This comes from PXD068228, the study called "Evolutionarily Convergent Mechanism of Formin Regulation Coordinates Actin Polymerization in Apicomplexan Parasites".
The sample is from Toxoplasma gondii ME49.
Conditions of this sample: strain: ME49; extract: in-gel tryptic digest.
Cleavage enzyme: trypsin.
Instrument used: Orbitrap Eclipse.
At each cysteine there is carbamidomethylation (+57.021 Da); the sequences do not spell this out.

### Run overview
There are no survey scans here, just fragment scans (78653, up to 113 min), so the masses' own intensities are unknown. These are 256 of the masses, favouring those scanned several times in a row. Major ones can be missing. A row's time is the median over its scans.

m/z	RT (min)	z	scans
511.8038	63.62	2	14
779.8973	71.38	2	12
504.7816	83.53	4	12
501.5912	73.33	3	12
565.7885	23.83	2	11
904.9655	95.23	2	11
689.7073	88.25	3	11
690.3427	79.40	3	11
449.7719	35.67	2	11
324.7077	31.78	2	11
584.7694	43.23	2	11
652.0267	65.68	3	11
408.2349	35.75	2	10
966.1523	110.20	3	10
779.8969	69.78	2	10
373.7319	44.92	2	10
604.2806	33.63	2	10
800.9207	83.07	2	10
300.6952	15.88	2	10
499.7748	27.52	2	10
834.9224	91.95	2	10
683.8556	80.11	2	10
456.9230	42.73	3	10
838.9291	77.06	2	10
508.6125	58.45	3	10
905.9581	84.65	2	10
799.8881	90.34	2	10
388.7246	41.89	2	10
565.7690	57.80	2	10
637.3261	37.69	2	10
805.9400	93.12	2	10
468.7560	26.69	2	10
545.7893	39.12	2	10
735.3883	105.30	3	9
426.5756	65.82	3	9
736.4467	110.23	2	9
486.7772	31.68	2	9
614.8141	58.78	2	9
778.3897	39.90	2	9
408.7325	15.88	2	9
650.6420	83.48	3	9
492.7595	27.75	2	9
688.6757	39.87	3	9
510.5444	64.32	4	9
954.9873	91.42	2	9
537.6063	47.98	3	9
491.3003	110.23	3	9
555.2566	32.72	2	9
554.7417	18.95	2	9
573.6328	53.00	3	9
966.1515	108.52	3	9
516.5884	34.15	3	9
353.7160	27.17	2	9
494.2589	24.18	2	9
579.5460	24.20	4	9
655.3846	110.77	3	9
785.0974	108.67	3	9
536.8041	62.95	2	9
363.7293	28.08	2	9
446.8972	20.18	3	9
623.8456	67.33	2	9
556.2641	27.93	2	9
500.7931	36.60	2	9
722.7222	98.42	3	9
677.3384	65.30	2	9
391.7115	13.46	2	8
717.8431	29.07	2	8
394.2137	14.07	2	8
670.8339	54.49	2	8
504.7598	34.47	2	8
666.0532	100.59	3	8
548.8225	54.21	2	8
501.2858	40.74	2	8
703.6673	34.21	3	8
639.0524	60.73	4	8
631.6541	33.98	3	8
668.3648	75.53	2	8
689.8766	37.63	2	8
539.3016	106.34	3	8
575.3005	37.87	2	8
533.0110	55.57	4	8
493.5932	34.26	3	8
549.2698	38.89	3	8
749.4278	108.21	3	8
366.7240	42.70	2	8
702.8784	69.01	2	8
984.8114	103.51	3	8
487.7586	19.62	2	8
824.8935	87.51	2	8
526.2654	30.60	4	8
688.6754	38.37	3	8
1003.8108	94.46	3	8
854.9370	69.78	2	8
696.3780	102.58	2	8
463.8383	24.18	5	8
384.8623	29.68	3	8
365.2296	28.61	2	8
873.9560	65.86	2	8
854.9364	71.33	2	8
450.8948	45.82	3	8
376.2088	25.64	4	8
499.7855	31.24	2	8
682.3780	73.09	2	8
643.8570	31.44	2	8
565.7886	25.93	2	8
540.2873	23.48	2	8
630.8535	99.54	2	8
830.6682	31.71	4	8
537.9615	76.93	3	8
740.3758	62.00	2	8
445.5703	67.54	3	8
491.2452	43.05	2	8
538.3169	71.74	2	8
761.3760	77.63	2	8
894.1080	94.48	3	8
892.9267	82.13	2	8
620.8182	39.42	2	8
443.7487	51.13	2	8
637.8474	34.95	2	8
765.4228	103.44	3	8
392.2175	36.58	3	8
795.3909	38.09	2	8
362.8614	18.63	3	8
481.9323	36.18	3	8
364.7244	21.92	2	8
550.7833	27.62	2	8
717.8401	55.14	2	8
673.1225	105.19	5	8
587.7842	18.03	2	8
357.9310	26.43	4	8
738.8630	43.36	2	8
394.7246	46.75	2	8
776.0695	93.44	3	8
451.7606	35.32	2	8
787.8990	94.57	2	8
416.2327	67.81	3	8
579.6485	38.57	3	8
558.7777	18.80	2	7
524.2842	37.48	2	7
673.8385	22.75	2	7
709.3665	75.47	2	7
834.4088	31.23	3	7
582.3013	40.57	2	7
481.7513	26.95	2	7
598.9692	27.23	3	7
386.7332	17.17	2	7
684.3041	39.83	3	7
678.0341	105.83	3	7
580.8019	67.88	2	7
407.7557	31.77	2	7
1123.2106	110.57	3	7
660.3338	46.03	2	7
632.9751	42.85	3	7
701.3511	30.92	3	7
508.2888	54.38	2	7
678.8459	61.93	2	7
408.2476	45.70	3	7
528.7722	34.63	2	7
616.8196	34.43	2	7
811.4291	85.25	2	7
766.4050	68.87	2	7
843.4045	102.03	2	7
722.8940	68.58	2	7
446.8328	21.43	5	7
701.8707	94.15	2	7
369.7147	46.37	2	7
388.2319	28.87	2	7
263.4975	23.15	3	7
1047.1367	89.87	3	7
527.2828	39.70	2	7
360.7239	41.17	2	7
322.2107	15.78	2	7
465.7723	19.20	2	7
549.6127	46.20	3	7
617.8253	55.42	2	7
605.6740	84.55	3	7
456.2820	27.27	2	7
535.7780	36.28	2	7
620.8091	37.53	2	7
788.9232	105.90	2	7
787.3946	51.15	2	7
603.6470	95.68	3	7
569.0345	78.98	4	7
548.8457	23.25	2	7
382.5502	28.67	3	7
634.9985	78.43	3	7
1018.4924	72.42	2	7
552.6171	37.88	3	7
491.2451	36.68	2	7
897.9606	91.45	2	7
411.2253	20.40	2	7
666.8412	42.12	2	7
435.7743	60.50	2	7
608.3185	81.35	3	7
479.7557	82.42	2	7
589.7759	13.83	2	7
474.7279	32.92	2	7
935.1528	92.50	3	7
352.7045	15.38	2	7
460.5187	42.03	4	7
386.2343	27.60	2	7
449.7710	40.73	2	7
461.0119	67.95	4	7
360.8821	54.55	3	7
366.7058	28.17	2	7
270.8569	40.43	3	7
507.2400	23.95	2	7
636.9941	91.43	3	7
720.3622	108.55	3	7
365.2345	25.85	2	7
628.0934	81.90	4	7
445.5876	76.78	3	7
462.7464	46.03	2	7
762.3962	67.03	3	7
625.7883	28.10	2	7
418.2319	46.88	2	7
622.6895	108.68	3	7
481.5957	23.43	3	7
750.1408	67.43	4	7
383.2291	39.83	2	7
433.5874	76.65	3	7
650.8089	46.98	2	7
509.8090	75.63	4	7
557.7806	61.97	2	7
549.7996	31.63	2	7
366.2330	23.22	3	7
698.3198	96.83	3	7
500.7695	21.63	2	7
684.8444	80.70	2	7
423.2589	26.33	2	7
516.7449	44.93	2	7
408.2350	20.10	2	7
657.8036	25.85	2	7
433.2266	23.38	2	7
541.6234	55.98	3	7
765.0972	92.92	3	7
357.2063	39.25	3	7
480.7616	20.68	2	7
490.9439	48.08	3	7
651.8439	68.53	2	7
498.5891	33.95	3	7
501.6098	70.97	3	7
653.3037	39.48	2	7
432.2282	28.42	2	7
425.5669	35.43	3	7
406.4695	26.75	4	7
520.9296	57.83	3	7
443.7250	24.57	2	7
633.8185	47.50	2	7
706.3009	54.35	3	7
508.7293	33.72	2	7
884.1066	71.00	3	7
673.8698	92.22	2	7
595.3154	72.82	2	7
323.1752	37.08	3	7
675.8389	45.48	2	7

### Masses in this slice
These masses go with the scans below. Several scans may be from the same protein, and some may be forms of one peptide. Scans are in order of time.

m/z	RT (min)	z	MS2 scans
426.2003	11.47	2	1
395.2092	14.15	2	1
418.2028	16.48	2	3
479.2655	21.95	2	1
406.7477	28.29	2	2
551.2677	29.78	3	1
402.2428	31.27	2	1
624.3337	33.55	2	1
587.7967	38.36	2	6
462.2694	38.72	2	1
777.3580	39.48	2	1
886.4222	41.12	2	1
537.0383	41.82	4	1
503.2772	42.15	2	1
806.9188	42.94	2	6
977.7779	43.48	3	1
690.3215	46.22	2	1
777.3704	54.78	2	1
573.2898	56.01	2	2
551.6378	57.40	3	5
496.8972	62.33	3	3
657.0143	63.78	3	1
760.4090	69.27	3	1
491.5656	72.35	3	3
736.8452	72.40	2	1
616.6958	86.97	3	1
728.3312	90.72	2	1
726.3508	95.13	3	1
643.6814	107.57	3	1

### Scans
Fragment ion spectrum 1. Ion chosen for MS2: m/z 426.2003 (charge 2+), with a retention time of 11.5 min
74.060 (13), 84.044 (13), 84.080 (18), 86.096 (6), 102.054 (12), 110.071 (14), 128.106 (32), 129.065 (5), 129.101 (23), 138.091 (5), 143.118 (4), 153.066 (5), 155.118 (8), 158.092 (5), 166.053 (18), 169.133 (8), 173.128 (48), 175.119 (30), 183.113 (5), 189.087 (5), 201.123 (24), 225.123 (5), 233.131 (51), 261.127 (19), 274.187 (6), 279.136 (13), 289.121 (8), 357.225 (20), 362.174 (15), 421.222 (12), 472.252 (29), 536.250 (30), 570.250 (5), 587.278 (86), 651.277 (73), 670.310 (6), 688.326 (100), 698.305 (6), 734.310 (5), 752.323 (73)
Marked peaks:
| m/z | ion |
|---|---|
| 175.119 | y1 +R |
| 274.187 | y2 +V |
| 421.222 | y3 +M[+15.9949] |
| 536.250 | y4 +D |
| 651.277 | y5 +D |
| 752.323 | y6 +T |
| 201.123 | b2 +VT |
| 158.092 | y1-NH3 |
| 357.225 | y3-CH4SO |
| 472.252 | y4-CH4SO |
| 587.278 | y5-CH4SO |
| 688.326 | y6-CH4SO |
| 734.310 | y6-H2O |
| 183.113 | b2-H2O |
| 173.128 | a2 |
| 74.060 | T immonium |
Call: VTDDM[+15.9949]VR 99%
Source protein: Tryptophan--tRNA ligase, cytoplasmic (TGME49_288360, A0A125YPR4)

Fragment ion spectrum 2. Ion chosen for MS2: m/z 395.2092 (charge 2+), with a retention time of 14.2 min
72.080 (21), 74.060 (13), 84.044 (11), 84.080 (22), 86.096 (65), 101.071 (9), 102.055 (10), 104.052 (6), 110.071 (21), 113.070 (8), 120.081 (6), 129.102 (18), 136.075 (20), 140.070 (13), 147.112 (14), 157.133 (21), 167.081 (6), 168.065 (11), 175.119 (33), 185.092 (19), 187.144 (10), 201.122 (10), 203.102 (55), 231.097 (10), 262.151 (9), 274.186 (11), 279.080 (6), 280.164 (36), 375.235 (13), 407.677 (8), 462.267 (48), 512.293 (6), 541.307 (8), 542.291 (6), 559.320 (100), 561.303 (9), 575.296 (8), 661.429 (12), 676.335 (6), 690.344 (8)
Marked peaks:
| m/z | ion |
|---|---|
| 175.119 | y1 +R |
| 262.151 | y2 +S |
| 375.235 | y3 +I |
| 462.267 | y4 +S |
| 559.320 | y5 +P |
| 280.164 | y5 2+ |
| 231.097 | b2 +TE |
| 541.307 | y5-H2O |
| 542.291 | y5-NH3 |
| 74.060 | a1 |
| 203.102 | a2 |
| 167.081 | PS-H2O internal |
| 185.092 | PS internal |
| 201.122 | SI internal |
| 84.044 | E-H2O immonium |
| 86.096 | L/I immonium |
| 102.055 | E immonium |
Call: TEPSISR 99%
Source protein: Phosphofructokinase domain-containing protein (TGME49_281400, S8F3K1)

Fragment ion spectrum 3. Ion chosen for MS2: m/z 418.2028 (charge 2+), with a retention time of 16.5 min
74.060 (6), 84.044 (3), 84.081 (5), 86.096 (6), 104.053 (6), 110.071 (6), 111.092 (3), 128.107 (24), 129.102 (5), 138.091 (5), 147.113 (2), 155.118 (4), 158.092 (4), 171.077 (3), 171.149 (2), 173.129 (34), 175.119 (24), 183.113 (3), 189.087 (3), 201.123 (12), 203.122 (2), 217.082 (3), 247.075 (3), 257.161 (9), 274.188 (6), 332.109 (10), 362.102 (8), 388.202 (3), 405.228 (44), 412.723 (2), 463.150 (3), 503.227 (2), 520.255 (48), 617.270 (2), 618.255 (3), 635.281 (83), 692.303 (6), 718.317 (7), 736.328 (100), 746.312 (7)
Relative to scan 1, this peptide measures about 16.00 Da lighter. The peaks in common include that scan's b2, y1 and y2. Shifted by that mass: that scan's y3 to 405.228, y4 to 520.255, y5 to 635.281, y6 to 736.328.
Marked peaks:
| m/z | ion |
|---|---|
| 175.119 | y1 +R |
| 274.188 | y2 +V |
| 405.228 | y3 +M |
| 520.255 | y4 +D |
| 635.281 | y5 +D |
| 736.328 | y6 +T |
| 201.123 | b2 +VT |
| 158.092 | y1-NH3 |
| 257.161 | y2-NH3 |
| 388.202 | y3-NH3 |
| 503.227 | y4-NH3 |
| 617.270 | y5-H2O |
| 618.255 | y5-NH3 |
| 718.317 | y6-H2O |
| 183.113 | b2-H2O |
| 173.129 | a2 |
| 189.087 | TD-CO internal |
| 217.082 | TD internal |
| 247.075 | DM internal |
| 332.109 | TDD internal |
| 362.102 | DDM internal |
| 463.150 | TDDM internal |
| 74.060 | T immonium |
| 104.053 | M immonium |
Call: VTDDMVR 99%
Source protein: Tryptophan--tRNA ligase, cytoplasmic (TGME49_288360, A0A125YPR4)

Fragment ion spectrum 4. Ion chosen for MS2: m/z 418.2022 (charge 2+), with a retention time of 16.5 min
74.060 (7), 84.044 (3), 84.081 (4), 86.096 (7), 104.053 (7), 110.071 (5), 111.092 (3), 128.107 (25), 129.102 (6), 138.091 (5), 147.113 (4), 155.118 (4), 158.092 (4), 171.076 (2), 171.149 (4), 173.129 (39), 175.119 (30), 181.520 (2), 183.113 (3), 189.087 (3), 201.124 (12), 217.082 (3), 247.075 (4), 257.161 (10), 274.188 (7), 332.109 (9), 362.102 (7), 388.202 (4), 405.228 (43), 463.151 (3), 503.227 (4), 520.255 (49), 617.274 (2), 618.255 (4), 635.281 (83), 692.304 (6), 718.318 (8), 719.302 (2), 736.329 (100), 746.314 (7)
Same precursor as scan 3 and at about the same time. Shared peaks include that scan's b2, y1, y2, y3, y4, y5 and y6.
Marked peaks:
| m/z | ion |
|---|---|
| 175.119 | y1 +R |
| 274.188 | y2 +V |
| 405.228 | y3 +M |
| 520.255 | y4 +D |
| 635.281 | y5 +D |
| 736.329 | y6 +T |
| 201.124 | b2 +VT |
| 158.092 | y1-NH3 |
| 257.161 | y2-NH3 |
| 388.202 | y3-NH3 |
| 503.227 | y4-NH3 |
| 617.274 | y5-H2O |
| 618.255 | y5-NH3 |
| 718.318 | y6-H2O |
| 719.302 | y6-NH3 |
| 183.113 | b2-H2O |
| 173.129 | a2 |
| 189.087 | TD-CO internal |
| 217.082 | TD internal |
| 247.075 | DM internal |
| 332.109 | TDD internal |
| 362.102 | DDM internal |
| 463.151 | TDDM internal |
| 74.060 | T immonium |
| 104.053 | M immonium |
Call: VTDDMVR 99%
Source protein: Tryptophan--tRNA ligase, cytoplasmic (TGME49_288360, A0A125YPR4)

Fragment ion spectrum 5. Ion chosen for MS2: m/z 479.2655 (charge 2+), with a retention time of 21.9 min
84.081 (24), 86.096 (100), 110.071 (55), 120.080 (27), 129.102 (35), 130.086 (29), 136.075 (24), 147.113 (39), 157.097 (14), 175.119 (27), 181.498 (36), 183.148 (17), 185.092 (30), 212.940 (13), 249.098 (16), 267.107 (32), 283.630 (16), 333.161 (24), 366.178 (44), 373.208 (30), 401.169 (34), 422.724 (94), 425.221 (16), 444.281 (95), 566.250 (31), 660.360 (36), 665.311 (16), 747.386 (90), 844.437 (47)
Marked peaks:
| m/z | ion |
|---|---|
| 147.113 | y1 +K |
| 444.281 | y4 +PTV |
| 660.360 | y6 +TD |
| 747.386 | y7 +S |
| 844.437 | y8 +P |
| 422.724 | y8 2+ |
| 129.102 | y1-H2O |
| 130.086 | y1-NH3 |
| 183.148 | a2 |
| 157.097 | PS-CO internal |
| 185.092 | PS internal |
| 401.169 | PSTD internal |
| 84.081 | K-NH3 immonium |
| 86.096 | L/I immonium |
Call: LPSTDPTVK 99%
Source protein: Phosphofructokinase domain-containing protein (TGME49_281400, S8F3K1)

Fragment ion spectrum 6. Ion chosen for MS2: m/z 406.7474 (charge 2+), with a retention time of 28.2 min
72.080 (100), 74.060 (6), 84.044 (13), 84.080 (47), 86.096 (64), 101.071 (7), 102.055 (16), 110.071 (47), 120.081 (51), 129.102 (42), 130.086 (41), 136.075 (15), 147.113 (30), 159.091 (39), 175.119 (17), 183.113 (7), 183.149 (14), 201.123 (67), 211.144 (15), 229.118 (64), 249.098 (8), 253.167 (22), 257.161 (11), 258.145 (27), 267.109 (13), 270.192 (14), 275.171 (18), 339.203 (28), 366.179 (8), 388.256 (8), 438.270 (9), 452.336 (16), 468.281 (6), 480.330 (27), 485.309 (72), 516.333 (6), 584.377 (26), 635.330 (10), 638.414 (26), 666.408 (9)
Marked peaks:
| m/z | ion |
|---|---|
| 147.113 | y1 +K |
| 275.171 | y2 +Q |
| 388.256 | y3 +L |
| 485.309 | y4 +P |
| 584.377 | y5 +V |
| 229.118 | b2 +VE |
| 129.102 | y1-H2O |
| 130.086 | y1-NH3 |
| 257.161 | y2-H2O |
| 258.145 | y2-NH3 |
| 468.281 | y4-NH3 |
| 201.123 | a2 |
| 183.149 | PL-CO internal |
| 211.144 | PL internal |
| 339.203 | PLQ internal |
| 438.270 | VPLQ internal |
| 72.080 | V immonium |
| 84.044 | E-H2O immonium |
| 84.080 | K-NH3 immonium |
| 86.096 | L/I immonium |
| 101.071 | Q immonium |
| 102.055 | E immonium |
Call: VEVPLQK 99%
Source protein: Phosphofructokinase domain-containing protein (TGME49_281400, S8F3K1)

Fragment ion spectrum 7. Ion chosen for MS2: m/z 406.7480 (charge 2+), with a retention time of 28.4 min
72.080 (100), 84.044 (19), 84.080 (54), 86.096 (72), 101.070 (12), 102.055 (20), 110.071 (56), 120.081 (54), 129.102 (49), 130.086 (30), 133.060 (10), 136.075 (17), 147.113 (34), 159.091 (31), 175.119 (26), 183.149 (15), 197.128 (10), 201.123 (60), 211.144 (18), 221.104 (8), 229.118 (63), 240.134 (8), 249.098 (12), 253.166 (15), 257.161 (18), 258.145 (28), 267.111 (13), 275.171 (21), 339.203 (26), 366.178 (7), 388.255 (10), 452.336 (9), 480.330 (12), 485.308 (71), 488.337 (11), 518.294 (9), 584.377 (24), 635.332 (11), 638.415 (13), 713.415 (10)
The same precursor as scan 6 and at about the same time. Recurring here: that scan's b2, y1, y2, y3, y4 and y5.
Marked peaks:
| m/z | ion |
|---|---|
| 147.113 | y1 +K |
| 275.171 | y2 +Q |
| 388.255 | y3 +L |
| 485.308 | y4 +P |
| 584.377 | y5 +V |
| 713.415 | y6 +E |
| 229.118 | b2 +VE |
| 129.102 | y1-H2O |
| 130.086 | y1-NH3 |
| 257.161 | y2-H2O |
| 258.145 | y2-NH3 |
| 201.123 | a2 |
| 183.149 | PL-CO internal |
| 197.128 | VP internal |
| 211.144 | PL internal |
| 339.203 | PLQ internal |
| 72.080 | V immonium |
| 84.044 | E-H2O immonium |
| 84.080 | K-NH3 immonium |
| 86.096 | L/I immonium |
| 101.070 | Q immonium |
| 102.055 | E immonium |
Call: VEVPLQK 99%
Source protein: Phosphofructokinase domain-containing protein (TGME49_281400, S8F3K1)

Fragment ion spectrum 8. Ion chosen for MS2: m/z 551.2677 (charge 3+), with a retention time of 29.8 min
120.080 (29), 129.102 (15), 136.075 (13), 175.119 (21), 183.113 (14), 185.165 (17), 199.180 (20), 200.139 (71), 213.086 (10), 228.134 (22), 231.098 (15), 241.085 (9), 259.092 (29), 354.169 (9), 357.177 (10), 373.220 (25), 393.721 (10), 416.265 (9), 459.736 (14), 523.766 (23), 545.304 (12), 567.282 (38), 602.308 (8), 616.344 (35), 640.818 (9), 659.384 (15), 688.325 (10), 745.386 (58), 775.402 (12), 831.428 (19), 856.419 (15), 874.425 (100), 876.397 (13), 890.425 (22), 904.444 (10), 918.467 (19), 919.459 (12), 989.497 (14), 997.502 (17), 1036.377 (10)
Marked peaks:
| m/z | ion |
|---|---|
| 175.119 | y1 +R |
| 373.220 | y3 +PT |
| 659.384 | y6 +SAK |
| 831.428 | y8 +GD |
| 918.467 | y9 +S |
| 459.736 | y9 2+ |
| 989.497 | y10 +A |
| 523.766 | y11 2+ +G |
| 567.282 | y12 2+ +S |
| 640.818 | y13 2+ +F |
| 259.092 | b2 +EE |
| 241.085 | b2-H2O |
| 354.169 | b3-H2O |
| 231.098 | a2 |
| 120.080 | F immonium |
Call: EELFSGASGDSAKPTR 99%
Source protein: Phosphofructokinase domain-containing protein (TGME49_281400, S8F3K1)
Apparently also in the isolation window: NLEEAELQR (2+), giving b2 228.134, b3 357.177, y3 416.265, y4 545.304, y5 616.344, y6 745.386, y7 874.425

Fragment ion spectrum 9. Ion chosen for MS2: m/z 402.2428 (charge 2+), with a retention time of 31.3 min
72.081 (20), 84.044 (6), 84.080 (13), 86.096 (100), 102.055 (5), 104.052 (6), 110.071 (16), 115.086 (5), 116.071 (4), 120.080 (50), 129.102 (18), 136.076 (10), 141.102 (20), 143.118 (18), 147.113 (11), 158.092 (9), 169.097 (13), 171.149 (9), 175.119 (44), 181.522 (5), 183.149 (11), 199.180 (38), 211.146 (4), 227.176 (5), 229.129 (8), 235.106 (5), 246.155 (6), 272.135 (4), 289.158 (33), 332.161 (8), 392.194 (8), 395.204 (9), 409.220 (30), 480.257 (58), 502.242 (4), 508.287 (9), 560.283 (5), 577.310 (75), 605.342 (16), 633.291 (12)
Marked peaks:
| m/z | ion |
|---|---|
| 175.119 | y1 +R |
| 246.155 | y2 +A |
| 409.220 | y3 +Y |
| 480.257 | y4 +A |
| 577.310 | y5 +P |
| 289.158 | y5 2+ |
| 227.176 | b2 +LL |
| 158.092 | y1-NH3 |
| 229.129 | y2-NH3 |
| 392.194 | y3-NH3 |
| 560.283 | y5-NH3 |
| 199.180 | a2 |
| 141.102 | PA-CO internal |
| 169.097 | PA internal |
| 183.149 | LP-CO internal |
| 211.146 | LP internal |
| 235.106 | AY internal |
| 332.161 | PAY internal |
| 86.096 | L/I immonium |
| 136.076 | Y immonium |
Call: LLPAYAR 99%
Source protein: Phosphofructokinase domain-containing protein (TGME49_281400, S8F3K1)

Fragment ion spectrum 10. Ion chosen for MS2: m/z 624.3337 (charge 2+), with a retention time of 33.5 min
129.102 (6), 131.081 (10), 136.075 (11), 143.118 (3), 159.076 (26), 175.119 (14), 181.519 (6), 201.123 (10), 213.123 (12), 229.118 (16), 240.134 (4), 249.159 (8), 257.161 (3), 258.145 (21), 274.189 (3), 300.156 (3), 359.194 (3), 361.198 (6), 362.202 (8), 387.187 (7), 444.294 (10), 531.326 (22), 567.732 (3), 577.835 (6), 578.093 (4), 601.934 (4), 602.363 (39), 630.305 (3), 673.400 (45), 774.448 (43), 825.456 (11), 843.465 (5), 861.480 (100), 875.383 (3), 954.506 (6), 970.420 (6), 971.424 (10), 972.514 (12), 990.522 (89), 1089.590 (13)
Marked peaks:
| m/z | ion |
|---|---|
| 175.119 | y1 +R |
| 274.189 | y2 +V |
| 444.294 | y4 +GI |
| 531.326 | y5 +S |
| 602.363 | y6 +A |
| 673.400 | y7 +A |
| 774.448 | y8 +T |
| 861.480 | y9 +S |
| 990.522 | y10 +E |
| 1089.590 | y11 +V |
| 159.076 | b2 +SA |
| 258.145 | b3 +V |
| 387.187 | b4 +E |
| 257.161 | y2-NH3 |
| 843.465 | y9-H2O |
| 972.514 | y10-H2O |
| 240.134 | b3-H2O |
| 131.081 | a2 |
| 359.194 | a4 |
| 201.123 | VE-CO internal |
| 229.118 | VE internal |
| 300.156 | AVE internal |
Call: SAVESTAASGIVR 99%
Source protein: Phosphofructokinase domain-containing protein (TGME49_281400, S8F3K1)

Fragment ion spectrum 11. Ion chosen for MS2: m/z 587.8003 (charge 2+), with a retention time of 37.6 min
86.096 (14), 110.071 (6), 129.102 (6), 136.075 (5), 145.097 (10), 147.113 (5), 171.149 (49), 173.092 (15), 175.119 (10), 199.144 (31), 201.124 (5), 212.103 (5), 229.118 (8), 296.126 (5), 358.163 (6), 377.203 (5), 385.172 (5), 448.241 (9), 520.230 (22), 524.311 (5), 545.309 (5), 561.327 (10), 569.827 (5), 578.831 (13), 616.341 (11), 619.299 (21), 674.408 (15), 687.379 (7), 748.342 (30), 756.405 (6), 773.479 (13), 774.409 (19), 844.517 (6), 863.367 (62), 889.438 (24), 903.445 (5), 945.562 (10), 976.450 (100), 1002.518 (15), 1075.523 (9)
Marked peaks:
| m/z | ion |
|---|---|
| 175.119 | y1 +R |
| 520.230 | y4 +CQG |
| 619.299 | y5 +V |
| 748.342 | y6 +E |
| 863.367 | y7 +D |
| 976.450 | y8 +L |
| 1075.523 | y9 +V |
| 199.144 | b2 +VV |
| 171.149 | a2 |
| 201.124 | LD-CO internal |
| 229.118 | LD internal |
| 358.163 | LDE internal |
| 86.096 | L/I immonium |
Call: VVLDEVCQGR 99%
Source protein: Phosphofructokinase domain-containing protein (TGME49_281400, S8F3K1)
Apparently also in the isolation window: TALDSAALEQR (2+), giving b2 173.092, y5 616.341, y6 687.379, y7 774.409, y8 889.438, y9 1002.518

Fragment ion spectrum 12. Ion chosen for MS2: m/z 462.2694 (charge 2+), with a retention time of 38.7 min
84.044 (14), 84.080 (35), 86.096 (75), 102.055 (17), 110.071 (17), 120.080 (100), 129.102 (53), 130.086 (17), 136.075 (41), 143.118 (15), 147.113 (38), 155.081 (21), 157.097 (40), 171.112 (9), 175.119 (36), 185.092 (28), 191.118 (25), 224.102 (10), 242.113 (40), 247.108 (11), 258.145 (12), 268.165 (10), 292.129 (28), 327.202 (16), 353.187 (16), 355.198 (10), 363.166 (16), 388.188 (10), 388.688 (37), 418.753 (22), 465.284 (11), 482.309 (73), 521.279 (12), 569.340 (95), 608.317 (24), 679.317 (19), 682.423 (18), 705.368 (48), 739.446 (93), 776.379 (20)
Marked peaks:
| m/z | ion |
|---|---|
| 175.119 | y1 +R |
| 482.309 | y4 +PPL |
| 569.340 | y5 +S |
| 682.423 | y6 +L |
| 739.446 | y7 +G |
| 418.753 | y8 2+ +P |
| 185.092 | b2 +SP |
| 242.113 | b3 +G |
| 355.198 | b4 +L |
| 465.284 | y4-NH3 |
| 224.102 | b3-H2O |
| 157.097 | a2 |
| 327.202 | a4 |
| 143.118 | GL-CO internal |
| 155.081 | PG internal |
| 171.112 | GL internal |
| 258.145 | GLS internal |
| 268.165 | PGL internal |
| 86.096 | L/I immonium |
Call: SPGLSPPLR 99%
Source protein: Phosphofructokinase domain-containing protein (TGME49_281400, S8F3K1)

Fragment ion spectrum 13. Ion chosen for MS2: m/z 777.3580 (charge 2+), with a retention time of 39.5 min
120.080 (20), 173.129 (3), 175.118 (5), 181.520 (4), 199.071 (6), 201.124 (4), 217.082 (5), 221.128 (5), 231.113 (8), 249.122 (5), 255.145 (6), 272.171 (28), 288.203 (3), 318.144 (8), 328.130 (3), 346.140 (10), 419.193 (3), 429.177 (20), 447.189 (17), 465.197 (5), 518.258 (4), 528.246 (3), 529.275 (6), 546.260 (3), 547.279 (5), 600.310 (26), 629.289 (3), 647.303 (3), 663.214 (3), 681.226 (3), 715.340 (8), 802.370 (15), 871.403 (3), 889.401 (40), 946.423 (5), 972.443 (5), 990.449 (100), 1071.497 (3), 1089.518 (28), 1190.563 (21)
Marked peaks:
| m/z | ion |
|---|---|
| 175.118 | y1 +R |
| 272.171 | y2 +P |
| 529.275 | y5 +GAE |
| 600.310 | y6 +A |
| 715.340 | y7 +D |
| 802.370 | y8 +S |
| 889.401 | y9 +S |
| 990.449 | y10 +T |
| 1089.518 | y11 +V |
| 1190.563 | y12 +T |
| 217.082 | b2 +ES |
| 465.197 | b4 +FT |
| 255.145 | y2-NH3 |
| 972.443 | y10-H2O |
| 1071.497 | y11-H2O |
| 199.071 | b2-H2O |
| 346.140 | b3-H2O |
| 447.189 | b4-H2O |
| 546.260 | b5-H2O |
| 647.303 | b6-H2O |
| 173.129 | TV-CO internal |
| 201.124 | TV internal |
| 221.128 | FT-CO internal |
| 231.113 | FT-H2O internal |
| 249.122 | FT internal |
| 120.080 | F immonium |
Call: ESFTVTSSDAGAEPR 99%
Source protein: Phosphofructokinase domain-containing protein (TGME49_281400, S8F3K1)

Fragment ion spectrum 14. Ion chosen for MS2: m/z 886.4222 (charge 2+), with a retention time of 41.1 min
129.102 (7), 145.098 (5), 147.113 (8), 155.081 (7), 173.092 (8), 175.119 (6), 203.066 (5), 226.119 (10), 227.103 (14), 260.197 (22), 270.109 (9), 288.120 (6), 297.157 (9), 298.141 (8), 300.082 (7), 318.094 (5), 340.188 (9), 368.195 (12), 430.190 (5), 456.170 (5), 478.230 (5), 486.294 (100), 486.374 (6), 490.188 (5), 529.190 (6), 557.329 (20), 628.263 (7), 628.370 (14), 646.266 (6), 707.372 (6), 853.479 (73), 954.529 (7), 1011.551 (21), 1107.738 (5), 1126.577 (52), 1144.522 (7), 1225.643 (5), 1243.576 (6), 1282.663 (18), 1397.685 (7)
Marked peaks:
| m/z | ion |
|---|---|
| 147.113 | y1 +K |
| 260.197 | y2 +I |
| 486.294 | y4 +PE |
| 557.329 | y5 +A |
| 628.370 | y6 +A |
| 853.479 | y8 +PQ |
| 954.529 | y9 +T |
| 1011.551 | y10 +G |
| 1126.577 | y11 +D |
| 1225.643 | y12 +V |
| 1282.663 | y13 +G |
| 1397.685 | y14 +D |
| 173.092 | b2 +AT |
| 288.120 | b3 +D |
| 646.266 | b7 |
| 129.102 | y1-H2O |
| 155.081 | b2-H2O |
| 270.109 | b3-H2O |
| 529.190 | b6-H2O |
| 628.263 | b7-H2O |
| 145.098 | a2 |
| 203.066 | DS internal |
| 226.119 | PQ internal |
| 227.103 | PE internal |
| 297.157 | PQA internal |
| 298.141 | APE internal |
| 300.082 | DSD-H2O internal |
| 318.094 | DSD internal |
| 340.188 | PEI internal |
| 368.195 | PQAA internal |
Call: ATDSDGVDGTPQAAPEIK 99%
Source protein: Phosphofructokinase domain-containing protein (TGME49_281400, S8F3K1)

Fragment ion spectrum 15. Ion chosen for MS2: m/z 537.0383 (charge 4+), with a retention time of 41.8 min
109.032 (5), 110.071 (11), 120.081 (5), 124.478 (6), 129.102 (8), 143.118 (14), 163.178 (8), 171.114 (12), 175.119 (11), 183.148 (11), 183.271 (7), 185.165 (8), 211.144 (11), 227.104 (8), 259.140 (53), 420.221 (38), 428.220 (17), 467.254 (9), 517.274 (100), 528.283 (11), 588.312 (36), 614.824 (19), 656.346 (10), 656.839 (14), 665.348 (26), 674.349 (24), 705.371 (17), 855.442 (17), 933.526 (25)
Marked peaks:
| m/z | ion |
|---|---|
| 175.119 | y1 +R |
| 420.221 | y4 +SGT |
| 517.274 | y5 +P |
| 259.140 | y5 2+ |
| 588.312 | y6 +A |
| 171.114 | b2 +GL |
| 933.526 | b9 |
| 467.254 | b9 2+ |
| 674.349 | b13 2+ |
| 705.371 | b7-H2O |
| 614.824 | b12-H2O 2+ |
| 665.348 | b13-H2O 2+ |
| 143.118 | a2 |
| 183.148 | PL-CO internal |
| 211.144 | PL internal |
| 227.104 | PE internal |
| 110.071 | H immonium |
Call: GLETGKHPLPESTPLAPSGTR 90%
Source protein: Phosphofructokinase domain-containing protein (TGME49_281400, S8F3K1)

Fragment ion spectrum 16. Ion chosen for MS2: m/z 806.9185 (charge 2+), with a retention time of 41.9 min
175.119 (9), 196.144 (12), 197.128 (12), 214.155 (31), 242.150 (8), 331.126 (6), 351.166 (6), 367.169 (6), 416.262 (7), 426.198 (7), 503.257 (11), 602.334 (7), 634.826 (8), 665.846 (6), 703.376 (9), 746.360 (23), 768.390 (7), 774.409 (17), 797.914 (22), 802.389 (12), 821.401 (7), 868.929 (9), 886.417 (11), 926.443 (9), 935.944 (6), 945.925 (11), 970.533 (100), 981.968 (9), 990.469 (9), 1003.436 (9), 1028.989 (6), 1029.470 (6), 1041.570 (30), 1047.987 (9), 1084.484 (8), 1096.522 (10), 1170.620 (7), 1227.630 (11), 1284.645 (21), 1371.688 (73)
Marked peaks:
| m/z | ion |
|---|---|
| 175.119 | y1 +R |
| 503.257 | y5 |
| 602.334 | y6 +V |
| 703.376 | y7 +T |
| 774.409 | y8 +A |
| 970.533 | y10 +PV |
| 1041.570 | y11 +A |
| 1170.620 | y12 +E |
| 1227.630 | y13 +G |
| 1284.645 | y14 +G |
| 1371.688 | y15 +S |
| 242.150 | b2 +QI |
| 426.198 | b5-NH3 |
| 214.155 | a2 |
| 797.914 | p-H2O 2+ |
| 197.128 | PV internal |
| 331.126 | SGGE internal |
Call: QISGGEAPVATVGAAER 99%
Source protein: Phosphofructokinase domain-containing protein (TGME49_281400, S8F3K1)

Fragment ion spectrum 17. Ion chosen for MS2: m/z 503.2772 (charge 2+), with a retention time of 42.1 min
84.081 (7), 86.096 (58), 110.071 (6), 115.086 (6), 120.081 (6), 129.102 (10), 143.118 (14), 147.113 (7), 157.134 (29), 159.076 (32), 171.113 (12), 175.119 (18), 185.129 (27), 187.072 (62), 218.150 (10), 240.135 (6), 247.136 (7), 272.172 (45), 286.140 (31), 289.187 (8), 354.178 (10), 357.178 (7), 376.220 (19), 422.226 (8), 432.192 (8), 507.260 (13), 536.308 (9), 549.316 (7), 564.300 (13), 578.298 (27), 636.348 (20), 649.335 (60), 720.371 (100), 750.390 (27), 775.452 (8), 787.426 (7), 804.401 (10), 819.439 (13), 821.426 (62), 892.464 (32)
Marked peaks:
| m/z | ion |
|---|---|
| 175.119 | y1 +R |
| 549.316 | y4 +NLF |
| 636.348 | y5 +S |
| 750.390 | y6 +N |
| 821.426 | y7 +A |
| 892.464 | y8 +A |
| 185.129 | b2 +LA |
| 804.401 | y7-NH3 |
| 157.134 | a2 |
| 86.096 | L/I immonium |
| 120.081 | F immonium |
Call: LAANSNLFR 99%
Source protein: Phosphofructokinase domain-containing protein (TGME49_281400, S8F3K1)
Apparently also in the isolation window: DAVAAAMSAAK (2+), giving y1 147.113, b2 187.072, y2 218.150, b3 286.140, y3 289.187, b4 357.178, y4 376.220, y5 507.260, y6 578.298, y7 649.335, y8 720.371, y9 819.439

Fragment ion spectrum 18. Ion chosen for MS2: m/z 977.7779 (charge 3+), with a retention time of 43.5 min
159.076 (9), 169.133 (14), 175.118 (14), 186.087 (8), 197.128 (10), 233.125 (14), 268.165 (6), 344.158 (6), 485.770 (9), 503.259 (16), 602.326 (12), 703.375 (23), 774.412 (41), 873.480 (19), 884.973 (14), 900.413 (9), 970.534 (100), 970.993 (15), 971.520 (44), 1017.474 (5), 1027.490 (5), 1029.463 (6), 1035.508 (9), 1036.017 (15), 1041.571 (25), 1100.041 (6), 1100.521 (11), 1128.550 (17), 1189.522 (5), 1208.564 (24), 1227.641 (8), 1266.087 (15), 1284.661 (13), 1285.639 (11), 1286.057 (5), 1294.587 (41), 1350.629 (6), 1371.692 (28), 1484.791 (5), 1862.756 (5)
Against scan 16, this peptide measures about 1318.49 Da heavier. Recurring here: scan 16's y6, y7, y8, y10, y11, y13, y14 and y15.
Marked peaks:
| m/z | ion |
|---|---|
| 175.118 | y1 +R |
| 503.259 | y5 |
| 602.326 | y6 +V |
| 703.375 | y7 +T |
| 774.412 | y8 +A |
| 873.480 | y9 +V |
| 970.534 | y10 +P |
| 485.770 | y10 2+ |
| 1041.571 | y11 +A |
| 1227.641 | y13 +GE |
| 1284.661 | y14 +G |
| 1371.692 | y15 +S |
| 1484.791 | y16 +I |
| 884.973 | y18 2+ +RQ |
| 970.993 | y20 2+ +GD |
| 1035.508 | y21 2+ +E |
| 1100.041 | y22 2+ +E |
| 1128.550 | y23 2+ +G |
| 1208.564 | y24 2+ +C |
| 1266.087 | y25 2+ +D |
| 1294.587 | y26 2+ +G |
| 159.076 | b2 +AS |
| 344.158 | b4 +GQ |
| 169.133 | PV-CO internal |
| 186.087 | GQ internal |
| 197.128 | PV internal |
| 268.165 | APV internal |
| 1036.017 | y21 2+ iso1 |
Call: ASGQGDCGEEGDRQISGGEAPVATVGAAER 99%
Source protein: Phosphofructokinase domain-containing protein (TGME49_281400, S8F3K1)

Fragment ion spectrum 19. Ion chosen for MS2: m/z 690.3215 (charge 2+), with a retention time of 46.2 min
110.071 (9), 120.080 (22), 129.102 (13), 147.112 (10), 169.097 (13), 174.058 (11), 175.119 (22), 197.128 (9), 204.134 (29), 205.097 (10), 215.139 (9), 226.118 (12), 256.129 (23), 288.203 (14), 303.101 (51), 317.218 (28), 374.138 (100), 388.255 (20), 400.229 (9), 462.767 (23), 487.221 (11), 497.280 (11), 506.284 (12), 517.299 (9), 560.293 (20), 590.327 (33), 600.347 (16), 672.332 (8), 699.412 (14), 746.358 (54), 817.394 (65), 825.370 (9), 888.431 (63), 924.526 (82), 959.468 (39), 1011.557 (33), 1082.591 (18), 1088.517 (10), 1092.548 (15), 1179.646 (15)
Marked peaks:
| m/z | ion |
|---|---|
| 175.119 | y1 +R |
| 560.293 | y5 |
| 746.358 | y7 +GE |
| 817.394 | y8 +A |
| 888.431 | y9 +A |
| 959.468 | y10 +A |
| 1088.517 | y11 +E |
| 205.097 | b2 +FG |
| 120.080 | F immonium |
Call: FGSEAAAGEAGAWR 99%
Source protein: Phosphofructokinase domain-containing protein (TGME49_281400, S8F3K1)

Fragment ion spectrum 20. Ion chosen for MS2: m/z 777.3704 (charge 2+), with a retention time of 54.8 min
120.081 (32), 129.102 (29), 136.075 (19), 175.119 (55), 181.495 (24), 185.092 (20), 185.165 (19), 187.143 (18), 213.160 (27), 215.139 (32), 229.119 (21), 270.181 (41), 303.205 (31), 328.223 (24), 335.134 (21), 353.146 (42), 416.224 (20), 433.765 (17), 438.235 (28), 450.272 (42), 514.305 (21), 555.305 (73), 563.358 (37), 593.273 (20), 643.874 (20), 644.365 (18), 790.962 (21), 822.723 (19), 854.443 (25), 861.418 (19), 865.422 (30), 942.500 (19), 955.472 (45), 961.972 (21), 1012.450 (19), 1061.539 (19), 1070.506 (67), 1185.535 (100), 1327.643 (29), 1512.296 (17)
Marked peaks:
| m/z | ion |
|---|---|
| 175.119 | y1 +R |
| 555.305 | y4 +PPW |
| 955.472 | y8 |
| 1070.506 | y9 +D |
| 1327.643 | y12 +SGL |
| 353.146 | b4-H2O |
Call: EPSGLDTGNQPPWR 90%
Source protein: Phosphofructokinase domain-containing protein (TGME49_281400, S8F3K1)

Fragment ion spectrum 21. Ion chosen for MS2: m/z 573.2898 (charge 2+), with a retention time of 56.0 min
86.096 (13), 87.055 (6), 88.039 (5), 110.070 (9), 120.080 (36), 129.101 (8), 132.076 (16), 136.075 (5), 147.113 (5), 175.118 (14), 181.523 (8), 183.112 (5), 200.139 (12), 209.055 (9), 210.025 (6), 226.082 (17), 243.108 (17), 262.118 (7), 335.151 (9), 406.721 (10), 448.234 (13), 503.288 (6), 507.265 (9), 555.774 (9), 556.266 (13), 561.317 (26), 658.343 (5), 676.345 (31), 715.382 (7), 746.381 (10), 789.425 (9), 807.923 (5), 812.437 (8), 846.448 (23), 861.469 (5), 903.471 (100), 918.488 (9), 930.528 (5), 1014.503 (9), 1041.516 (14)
Marked peaks:
| m/z | ion |
|---|---|
| 175.118 | y1 +R |
| 335.151 | y2 +C |
| 448.234 | y3 +L |
| 561.317 | y4 +L |
| 676.345 | y5 +D |
| 789.425 | y6 +L |
| 846.448 | y7 +G |
| 903.471 | y8 +G |
| 243.108 | b2 +NQ |
| 1014.503 | y9-NH3 |
| 507.265 | y9-H2O 2+ |
| 226.082 | b2-NH3 |
| 87.055 | a1 |
| 86.096 | L/I immonium |
| 88.039 | D immonium |
Call: NQGGLDLLCR 99%
Source protein: Phosphofructokinase domain-containing protein (TGME49_281400, S8F3K1)

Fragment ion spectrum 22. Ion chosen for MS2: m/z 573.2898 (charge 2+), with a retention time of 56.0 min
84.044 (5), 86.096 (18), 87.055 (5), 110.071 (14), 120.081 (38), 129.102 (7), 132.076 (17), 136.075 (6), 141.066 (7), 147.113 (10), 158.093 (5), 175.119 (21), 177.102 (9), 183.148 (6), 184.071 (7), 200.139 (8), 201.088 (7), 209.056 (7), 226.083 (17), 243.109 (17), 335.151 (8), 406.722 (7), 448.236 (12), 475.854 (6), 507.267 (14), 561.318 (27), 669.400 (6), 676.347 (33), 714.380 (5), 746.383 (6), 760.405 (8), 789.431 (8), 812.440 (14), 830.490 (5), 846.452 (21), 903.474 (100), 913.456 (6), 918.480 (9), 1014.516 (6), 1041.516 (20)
Same precursor as scan 21 and at about the same time. The peaks in common include scan 21's y1, y2, y3, y4, y5, y6, y7 and y8.
Marked peaks:
| m/z | ion |
|---|---|
| 175.119 | y1 +R |
| 335.151 | y2 +C |
| 448.236 | y3 +L |
| 561.318 | y4 +L |
| 676.347 | y5 +D |
| 789.431 | y6 +L |
| 846.452 | y7 +G |
| 903.474 | y8 +G |
| 243.109 | b2 +NQ |
| 158.093 | y1-NH3 |
| 1014.516 | y9-NH3 |
| 507.267 | y9-H2O 2+ |
| 226.083 | b2-NH3 |
| 87.055 | a1 |
| 84.044 | Q-NH3 immonium |
| 86.096 | L/I immonium |
Call: NQGGLDLLCR 99%
Source protein: Phosphofructokinase domain-containing protein (TGME49_281400, S8F3K1)

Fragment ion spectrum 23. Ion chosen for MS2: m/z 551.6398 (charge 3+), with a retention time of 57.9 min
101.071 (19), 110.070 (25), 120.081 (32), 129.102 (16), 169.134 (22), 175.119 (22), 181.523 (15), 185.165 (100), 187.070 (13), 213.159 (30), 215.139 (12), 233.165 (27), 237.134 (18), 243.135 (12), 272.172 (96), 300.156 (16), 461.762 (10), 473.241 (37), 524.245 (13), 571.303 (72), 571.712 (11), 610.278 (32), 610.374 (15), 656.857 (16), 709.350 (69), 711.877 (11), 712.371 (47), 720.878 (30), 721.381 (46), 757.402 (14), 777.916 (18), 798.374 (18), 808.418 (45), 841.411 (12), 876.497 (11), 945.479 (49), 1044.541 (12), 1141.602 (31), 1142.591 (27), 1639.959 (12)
Marked peaks:
| m/z | ion |
|---|---|
| 175.119 | y1 +R |
| 610.278 | y6 |
| 709.350 | y7 +V |
| 808.418 | y8 +V |
| 945.479 | y9 +H |
| 473.241 | y9 2+ |
| 1044.541 | y10 +V |
| 1141.602 | y11 +P |
| 571.303 | y11 2+ |
| 720.878 | y14 2+ +EGL |
| 213.159 | b2 +VL |
| 711.877 | y14-H2O 2+ |
| 712.371 | y14-NH3 2+ |
| 185.165 | a2 |
| 187.070 | EG internal |
| 215.139 | LE-CO internal |
| 237.134 | VH internal |
| 243.135 | LE internal |
| 300.156 | LEG internal |
| 110.070 | H immonium |
| 721.381 | y14 2+ iso1 |
Call: VLEGLPVHVVSSSSSR 99%
Source protein: Phosphofructokinase domain-containing protein (TGME49_281400, S8F3K1)

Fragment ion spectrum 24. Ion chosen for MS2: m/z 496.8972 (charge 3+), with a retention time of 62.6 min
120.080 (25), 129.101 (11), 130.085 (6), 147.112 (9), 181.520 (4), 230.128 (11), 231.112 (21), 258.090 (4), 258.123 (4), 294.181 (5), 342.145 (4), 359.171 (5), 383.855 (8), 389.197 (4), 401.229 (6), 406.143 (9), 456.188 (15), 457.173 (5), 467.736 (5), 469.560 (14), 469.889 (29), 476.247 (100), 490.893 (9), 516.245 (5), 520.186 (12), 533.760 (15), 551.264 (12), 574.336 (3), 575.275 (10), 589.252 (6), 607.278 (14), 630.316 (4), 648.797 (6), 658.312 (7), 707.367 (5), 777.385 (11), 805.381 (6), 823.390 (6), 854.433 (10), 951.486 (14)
Marked peaks:
| m/z | ion |
|---|---|
| 147.112 | y1 +K |
| 294.181 | y2 +F |
| 551.264 | y4 +PC |
| 707.367 | y5 +R |
| 854.433 | y6 +F |
| 951.486 | y7 +P |
| 476.247 | y7 2+ |
| 533.760 | y8 2+ +D |
| 607.278 | y9 2+ +M[+15.9949] |
| 129.101 | y1-H2O |
| 130.085 | y1-NH3 |
| 467.736 | y7-NH3 2+ |
| 575.275 | y9-CH4SO 2+ |
| 258.123 | b2-H2O |
| 359.171 | b3-CH4SO |
| 406.143 | b3-NH3 |
| 520.186 | b4-H2O |
| 589.252 | b9-H2O 2+ |
| 490.893 | p-H2O 3+ |
| 258.090 | PC internal |
| 401.229 | PFR internal |
| 658.312 | PFRPC internal |
| 805.381 | PFRPCF internal |
| 120.080 | F immonium |
Call: QFM[+15.9949]DPFRPCFK 99%
Source protein: Tryptophan--tRNA ligase, cytoplasmic (TGME49_288360, A0A125YPR4)

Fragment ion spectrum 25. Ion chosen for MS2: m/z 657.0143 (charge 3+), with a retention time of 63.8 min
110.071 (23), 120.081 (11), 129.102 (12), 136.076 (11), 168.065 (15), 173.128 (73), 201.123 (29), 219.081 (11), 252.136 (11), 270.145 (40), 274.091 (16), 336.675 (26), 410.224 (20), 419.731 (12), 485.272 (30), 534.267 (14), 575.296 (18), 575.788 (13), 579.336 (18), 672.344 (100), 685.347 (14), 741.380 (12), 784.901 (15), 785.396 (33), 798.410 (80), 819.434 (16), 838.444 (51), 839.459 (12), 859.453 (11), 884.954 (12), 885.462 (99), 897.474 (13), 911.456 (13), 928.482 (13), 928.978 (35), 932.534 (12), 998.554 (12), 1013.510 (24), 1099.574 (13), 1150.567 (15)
Marked peaks:
| m/z | ion |
|---|---|
| 575.296 | y5 |
| 672.344 | y6 +P |
| 336.675 | y6 2+ |
| 885.462 | y9 +GGV |
| 1013.510 | y10 +Q |
| 1150.567 | y11 +H |
| 575.788 | y11 2+ |
| 741.380 | y14 2+ +IFA |
| 784.901 | y15 2+ +S |
| 884.954 | y17 2+ +SL |
| 928.482 | y18 2+ +S |
| 201.123 | b2 +LS |
| 270.145 | b3-H2O |
| 838.444 | b17-H2O 2+ |
| 173.128 | a2 |
| 110.071 | H immonium |
| 120.081 | F immonium |
Call: LSSLSIFAHQGGVPGQNTR 99%
Source protein: Phosphofructokinase domain-containing protein (TGME49_281400, S8F3K1)

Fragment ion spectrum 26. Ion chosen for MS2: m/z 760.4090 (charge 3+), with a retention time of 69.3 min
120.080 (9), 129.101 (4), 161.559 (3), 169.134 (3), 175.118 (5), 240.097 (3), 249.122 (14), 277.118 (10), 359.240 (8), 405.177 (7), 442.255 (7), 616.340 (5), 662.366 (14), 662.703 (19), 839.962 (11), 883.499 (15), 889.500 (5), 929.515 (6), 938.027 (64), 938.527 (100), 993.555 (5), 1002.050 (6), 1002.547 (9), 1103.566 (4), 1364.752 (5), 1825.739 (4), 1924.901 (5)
Marked peaks:
| m/z | ion |
|---|---|
| 175.118 | y1 +R |
| 359.240 | y3 +AL |
| 616.340 | y6 +AAD |
| 883.499 | y9 +PGL |
| 442.255 | y9 2+ |
| 1364.752 | y14 |
| 839.962 | y17 2+ +SAR |
| 889.500 | y18 2+ +V |
| 938.027 | y19 2+ +P |
| 1002.050 | y20 2+ +Q |
| 277.118 | b2 +FE |
| 405.177 | b3 +Q |
| 929.515 | y19-NH3 2+ |
| 249.122 | a2 |
| 120.080 | F immonium |
| 938.527 | y19 2+ iso1 |
| 1002.547 | y20 2+ iso1 |
Call: FEQPVSARPVSPTPGLAADALR 90%
Source protein: Phosphofructokinase domain-containing protein (TGME49_281400, S8F3K1)

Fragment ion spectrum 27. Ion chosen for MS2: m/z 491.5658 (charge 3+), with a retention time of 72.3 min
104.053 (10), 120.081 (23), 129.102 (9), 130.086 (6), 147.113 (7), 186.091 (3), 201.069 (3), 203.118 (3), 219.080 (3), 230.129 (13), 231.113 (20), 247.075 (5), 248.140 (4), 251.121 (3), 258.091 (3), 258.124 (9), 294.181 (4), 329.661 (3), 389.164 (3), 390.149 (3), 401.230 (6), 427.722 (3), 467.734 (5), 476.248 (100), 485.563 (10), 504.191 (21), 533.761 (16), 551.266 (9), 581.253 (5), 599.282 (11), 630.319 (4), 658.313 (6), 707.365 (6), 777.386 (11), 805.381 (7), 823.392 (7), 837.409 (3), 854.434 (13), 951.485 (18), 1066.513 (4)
Relative to scan 24, this peptide measures about 15.99 Da lighter. Recurring here: scan 24's y1, y2, y4, y5, y6, y7, y7 2+ and y8 2+. Moved by the same mass, divided by the ion's charge: that scan's y9 2+ to 599.282.
Marked peaks:
| m/z | ion |
|---|---|
| 147.113 | y1 +K |
| 294.181 | y2 +F |
| 551.266 | y4 +PC |
| 707.365 | y5 +R |
| 854.434 | y6 +F |
| 427.722 | y6 2+ |
| 951.485 | y7 +P |
| 476.248 | y7 2+ |
| 1066.513 | y8 +D |
| 533.761 | y8 2+ |
| 599.282 | y9 2+ +M |
| 129.102 | y1-H2O |
| 130.086 | y1-NH3 |
| 837.409 | y6-NH3 |
| 467.734 | y7-NH3 2+ |
| 258.124 | b2-H2O |
| 389.164 | b3-H2O |
| 390.149 | b3-NH3 |
| 504.191 | b4-H2O |
| 581.253 | b9-H2O 2+ |
| 248.140 | a2 |
| 485.563 | p-H2O 3+ |
| 219.080 | MD-CO internal |
| 247.075 | MD internal |
| 258.091 | PC internal |
| 401.230 | PFR internal |
| 658.313 | PFRPC internal |
| 805.381 | PFRPCF internal |
| 104.053 | M immonium |
| 120.081 | F immonium |
Call: QFMDPFRPCFK 99%
Source protein: Tryptophan--tRNA ligase, cytoplasmic (TGME49_288360, A0A125YPR4)

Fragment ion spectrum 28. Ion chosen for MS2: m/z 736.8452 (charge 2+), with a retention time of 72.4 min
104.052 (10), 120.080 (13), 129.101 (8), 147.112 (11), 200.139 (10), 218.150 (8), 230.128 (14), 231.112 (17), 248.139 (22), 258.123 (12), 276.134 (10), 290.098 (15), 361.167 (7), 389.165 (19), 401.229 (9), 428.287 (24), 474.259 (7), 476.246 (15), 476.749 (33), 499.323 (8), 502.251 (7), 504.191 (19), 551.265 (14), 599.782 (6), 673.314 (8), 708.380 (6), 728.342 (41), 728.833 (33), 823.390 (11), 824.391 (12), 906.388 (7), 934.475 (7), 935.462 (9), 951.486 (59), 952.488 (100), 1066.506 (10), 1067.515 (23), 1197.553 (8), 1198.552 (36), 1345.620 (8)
Same neutral mass as scan 27, in a different charge state and at about the same time. The peaks in common include scan 27's y1, y4, y7, y7 2+ and y8.
Marked peaks:
| m/z | ion |
|---|---|
| 147.112 | y1 +K |
| 551.265 | y4 +PCF |
| 951.486 | y7 +PFR |
| 476.246 | y7 2+ |
| 1066.506 | y8 +D |
| 1197.553 | y9 +M |
| 276.134 | b2 +QF |
| 129.101 | y1-H2O |
| 258.123 | b2-H2O |
| 389.165 | b3-H2O |
| 504.191 | b4-H2O |
| 248.139 | a2 |
| 401.229 | PFR internal |
| 104.052 | M immonium |
| 120.080 | F immonium |
Call: QFMDPFRPCFK 99%
Source protein: Tryptophan--tRNA ligase, cytoplasmic (TGME49_288360, A0A125YPR4)

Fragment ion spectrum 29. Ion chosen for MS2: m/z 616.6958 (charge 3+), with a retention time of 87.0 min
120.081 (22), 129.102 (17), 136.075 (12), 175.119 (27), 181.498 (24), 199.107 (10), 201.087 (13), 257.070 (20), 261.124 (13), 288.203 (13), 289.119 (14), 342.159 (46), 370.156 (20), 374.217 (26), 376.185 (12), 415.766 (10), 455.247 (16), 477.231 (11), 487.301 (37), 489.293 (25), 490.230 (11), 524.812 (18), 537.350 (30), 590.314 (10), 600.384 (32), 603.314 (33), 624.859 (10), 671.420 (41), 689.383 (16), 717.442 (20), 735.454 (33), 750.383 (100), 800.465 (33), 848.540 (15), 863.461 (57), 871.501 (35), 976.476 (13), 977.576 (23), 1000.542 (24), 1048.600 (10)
Marked peaks:
| m/z | ion |
|---|---|
| 175.119 | y1 +R |
| 374.217 | y3 +AQ |
| 487.301 | y4 +L |
| 600.384 | y5 +L |
| 671.420 | y6 +A |
| 800.465 | y7 +E |
| 871.501 | y8 +A |
| 1000.542 | y9 +E |
| 537.350 | b5 |
| 735.454 | b7 +PT |
| 848.540 | b8 +I |
| 977.576 | b9 +E |
| 489.293 | b9 2+ |
| 524.812 | b10 2+ +A |
| 624.859 | b12 2+ +EA |
| 717.442 | b7-H2O |
| 415.766 | b8-H2O 2+ |
| 199.107 | PT internal |
| 201.087 | EA internal |
Call: GRPLLPTIEAEALLAQR 99%
Source protein: Phosphofructokinase domain-containing protein (TGME49_281400, S8F3K1)

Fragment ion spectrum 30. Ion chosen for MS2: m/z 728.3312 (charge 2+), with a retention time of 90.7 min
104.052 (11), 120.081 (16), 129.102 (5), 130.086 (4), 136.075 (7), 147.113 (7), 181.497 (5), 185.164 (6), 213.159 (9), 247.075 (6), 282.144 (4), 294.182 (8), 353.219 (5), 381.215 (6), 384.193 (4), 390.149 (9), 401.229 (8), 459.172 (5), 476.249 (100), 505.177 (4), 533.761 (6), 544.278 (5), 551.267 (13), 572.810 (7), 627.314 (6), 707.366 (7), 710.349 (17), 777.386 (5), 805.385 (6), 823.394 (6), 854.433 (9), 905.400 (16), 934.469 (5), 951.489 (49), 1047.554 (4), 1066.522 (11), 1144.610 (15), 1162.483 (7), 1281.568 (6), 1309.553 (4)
Relative to scan 27, the neutral mass is about 17.03 Da lighter. Recurring here: that scan's y2, y4, y5, y6, y7, y7 2+, y8 and y8 2+.
Marked peaks:
| m/z | ion |
|---|---|
| 147.113 | y1 +K |
| 294.182 | y2 +F |
| 551.267 | y4 +PC |
| 707.366 | y5 +R |
| 854.433 | y6 +F |
| 951.489 | y7 +P |
| 476.249 | y7 2+ |
| 1066.522 | y8 +D |
| 533.761 | y8 2+ |
| 390.149 | b3 +[-17.0265]-QFM |
| 505.177 | b4 +D |
| 905.400 | b7 +PFR |
| 1162.483 | b9 +PC |
| 1309.553 | b10 +F |
| 129.102 | y1-H2O |
| 130.086 | y1-NH3 |
| 934.469 | y7-NH3 |
| 247.075 | MD internal |
| 401.229 | PFR internal |
| 805.385 | PFRPCF internal |
| 104.052 | M immonium |
| 120.081 | F immonium |
Call: [-17.0265]-QFMDPFRPCFK 99%
Source protein: Tryptophan--tRNA ligase, cytoplasmic (TGME49_288360, A0A125YPR4)

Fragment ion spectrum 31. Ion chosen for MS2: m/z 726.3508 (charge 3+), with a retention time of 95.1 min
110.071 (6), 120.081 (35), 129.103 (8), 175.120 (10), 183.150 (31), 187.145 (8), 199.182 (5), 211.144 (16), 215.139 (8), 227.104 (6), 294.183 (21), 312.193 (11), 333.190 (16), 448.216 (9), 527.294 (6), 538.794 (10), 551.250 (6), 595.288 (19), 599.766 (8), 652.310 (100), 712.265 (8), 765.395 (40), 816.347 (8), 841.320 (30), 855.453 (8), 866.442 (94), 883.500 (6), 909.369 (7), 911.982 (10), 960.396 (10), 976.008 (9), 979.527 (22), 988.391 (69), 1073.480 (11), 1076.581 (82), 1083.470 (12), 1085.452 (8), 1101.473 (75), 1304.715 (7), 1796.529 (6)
Marked peaks:
| m/z | ion |
|---|---|
| 175.120 | y1 +R |
| 333.190 | y3 +SA |
| 448.216 | y4 +D |
| 595.288 | y5 +F |
| 652.310 | y6 +G |
| 765.395 | y7 +L |
| 866.442 | y8 +T |
| 979.527 | y9 +I |
| 1076.581 | y10 +P |
| 538.794 | y10 2+ |
| 841.320 | b7 |
| 988.391 | b8 +F |
| 1101.473 | b9 +L |
| 599.766 | b10 2+ +P |
| 1083.470 | b9-H2O |
| 960.396 | a8 |
| 1073.480 | a9 |
| 183.150 | LP-CO internal |
| 187.145 | IT-CO internal |
| 211.144 | LP internal |
| 215.139 | IT internal |
| 294.183 | PIT-H2O internal |
| 312.193 | PIT internal |
| 110.071 | H immonium |
| 120.081 | F immonium |
Call: GDLHCEEFLPITLGFDSAR 99%
Source protein: Phosphofructokinase domain-containing protein (TGME49_281400, S8F3K1)

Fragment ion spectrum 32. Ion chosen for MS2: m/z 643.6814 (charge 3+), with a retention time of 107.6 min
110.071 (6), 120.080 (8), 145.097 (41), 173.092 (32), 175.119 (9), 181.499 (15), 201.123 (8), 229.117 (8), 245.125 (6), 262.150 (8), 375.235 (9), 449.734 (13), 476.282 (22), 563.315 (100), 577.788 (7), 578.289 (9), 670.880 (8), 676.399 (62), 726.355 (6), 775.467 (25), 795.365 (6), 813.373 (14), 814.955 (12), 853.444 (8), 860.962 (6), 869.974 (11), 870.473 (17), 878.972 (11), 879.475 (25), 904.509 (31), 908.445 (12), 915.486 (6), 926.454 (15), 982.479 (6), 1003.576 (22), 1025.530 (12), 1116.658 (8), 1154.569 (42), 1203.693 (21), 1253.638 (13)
Marked peaks:
| m/z | ion |
|---|---|
| 175.119 | y1 +R |
| 262.150 | y2 +S |
| 375.235 | y3 +L |
| 476.282 | y4 +T |
| 563.315 | y5 +S |
| 676.399 | y6 +L |
| 775.467 | y7 +V |
| 904.509 | y8 +E |
| 1003.576 | y9 +V |
| 1116.658 | y10 +I |
| 1203.693 | y11 +S |
| 670.880 | y12 2+ +H |
| 878.972 | y16 2+ |
| 173.092 | b2 +TA |
| 813.373 | b8 |
| 926.454 | b9 +I |
| 1025.530 | b10 +V |
| 1154.569 | b11 +E |
| 577.788 | b11 2+ |
| 1253.638 | b12 +V |
| 245.125 | y2-NH3 |
| 869.974 | y16-H2O 2+ |
| 795.365 | b8-H2O |
| 908.445 | b9-H2O |
| 145.097 | a2 |
| 201.123 | SL internal |
| 229.117 | VE internal |
| 110.071 | H immonium |
| 578.289 | b11 2+ iso1 |
| 870.473 | y16-H2O 2+ iso1 |
Call: TAESSLHSIVEVLSTLSR 99%
Source protein: Phosphofructokinase domain-containing protein (TGME49_281400, S8F3K1)

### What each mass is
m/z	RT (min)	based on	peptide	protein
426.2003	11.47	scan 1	VTDDM[+15.9949]VR	Tryptophan--tRNA ligase, cytoplasmic (A0A125YPR4)
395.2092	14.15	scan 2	TEPSISR	Phosphofructokinase domain-containing protein (S8F3K1)
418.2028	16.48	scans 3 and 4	VTDDMVR	Tryptophan--tRNA ligase, cytoplasmic (A0A125YPR4)
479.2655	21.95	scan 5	LPSTDPTVK	Phosphofructokinase domain-containing protein (S8F3K1)
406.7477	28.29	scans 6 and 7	VEVPLQK	Phosphofructokinase domain-containing protein (S8F3K1)
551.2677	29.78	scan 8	EELFSGASGDSAKPTR	Phosphofructokinase domain-containing protein (S8F3K1)
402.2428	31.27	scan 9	LLPAYAR	Phosphofructokinase domain-containing protein (S8F3K1)
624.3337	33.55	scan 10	SAVESTAASGIVR	Phosphofructokinase domain-containing protein (S8F3K1)
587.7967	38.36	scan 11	VVLDEVCQGR	Phosphofructokinase domain-containing protein (S8F3K1)
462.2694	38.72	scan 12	SPGLSPPLR	Phosphofructokinase domain-containing protein (S8F3K1)
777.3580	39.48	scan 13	ESFTVTSSDAGAEPR	Phosphofructokinase domain-containing protein (S8F3K1)
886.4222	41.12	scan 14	ATDSDGVDGTPQAAPEIK	Phosphofructokinase domain-containing protein (S8F3K1)
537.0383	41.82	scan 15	GLETGKHPLPESTPLAPSGTR	Phosphofructokinase domain-containing protein (S8F3K1)
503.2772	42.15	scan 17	LAANSNLFR	Phosphofructokinase domain-containing protein (S8F3K1)
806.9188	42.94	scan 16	QISGGEAPVATVGAAER	Phosphofructokinase domain-containing protein (S8F3K1)
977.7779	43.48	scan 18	ASGQGDCGEEGDRQISGGEAPVATVGAAER	Phosphofructokinase domain-containing protein (S8F3K1)
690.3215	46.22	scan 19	FGSEAAAGEAGAWR	Phosphofructokinase domain-containing protein (S8F3K1)
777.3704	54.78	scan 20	EPSGLDTGNQPPWR	Phosphofructokinase domain-containing protein (S8F3K1)
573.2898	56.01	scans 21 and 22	NQGGLDLLCR	Phosphofructokinase domain-containing protein (S8F3K1)
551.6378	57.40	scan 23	VLEGLPVHVVSSSSSR	Phosphofructokinase domain-containing protein (S8F3K1)
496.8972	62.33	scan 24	QFM[+15.9949]DPFRPCFK	Tryptophan--tRNA ligase, cytoplasmic (A0A125YPR4)
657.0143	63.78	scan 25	LSSLSIFAHQGGVPGQNTR	Phosphofructokinase domain-containing protein (S8F3K1)
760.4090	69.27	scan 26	FEQPVSARPVSPTPGLAADALR	Phosphofructokinase domain-containing protein (S8F3K1)
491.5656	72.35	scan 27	QFMDPFRPCFK	Tryptophan--tRNA ligase, cytoplasmic (A0A125YPR4)
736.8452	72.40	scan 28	QFMDPFRPCFK	Tryptophan--tRNA ligase, cytoplasmic (A0A125YPR4)
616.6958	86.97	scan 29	GRPLLPTIEAEALLAQR	Phosphofructokinase domain-containing protein (S8F3K1)
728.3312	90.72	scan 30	[-17.0265]-QFMDPFRPCFK	Tryptophan--tRNA ligase, cytoplasmic (A0A125YPR4)
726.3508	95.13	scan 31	GDLHCEEFLPITLGFDSAR	Phosphofructokinase domain-containing protein (S8F3K1)
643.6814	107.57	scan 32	TAESSLHSIVEVLSTLSR	Phosphofructokinase domain-containing protein (S8F3K1)

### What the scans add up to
- Scans 1, 3, 4, 24, 27, 28 and 30: 2 peptides of Tryptophan--tRNA ligase, cytoplasmic (TGME49_288360, A0A125YPR4). These scans cover residues 668-685 of its 689 residues.
- Scans 2, 5, 6, 7, 8, 9, 10, 11, 12, 13, 14, 15, 16, 17, 18, 19, 20, 21, 22, 23, 25, 26, 29, 31 and 32: 23 peptides of Phosphofructokinase domain-containing protein (TGME49_281400, S8F3K1). These scans cover residues 86-94, 133-150, 489-523, 760-775, 937-955, 1112-1118, 1129-1145, 1346-1354, 1590-1604, 1821-1850, 1917-1938, 2074-2094, 2127-2140, 2461-2473, 2513-2522, 2541-2554, 2745-2754, 3197-3203, 3249-3257, 3283-3300 and 3513-3519 of its 3562 residues.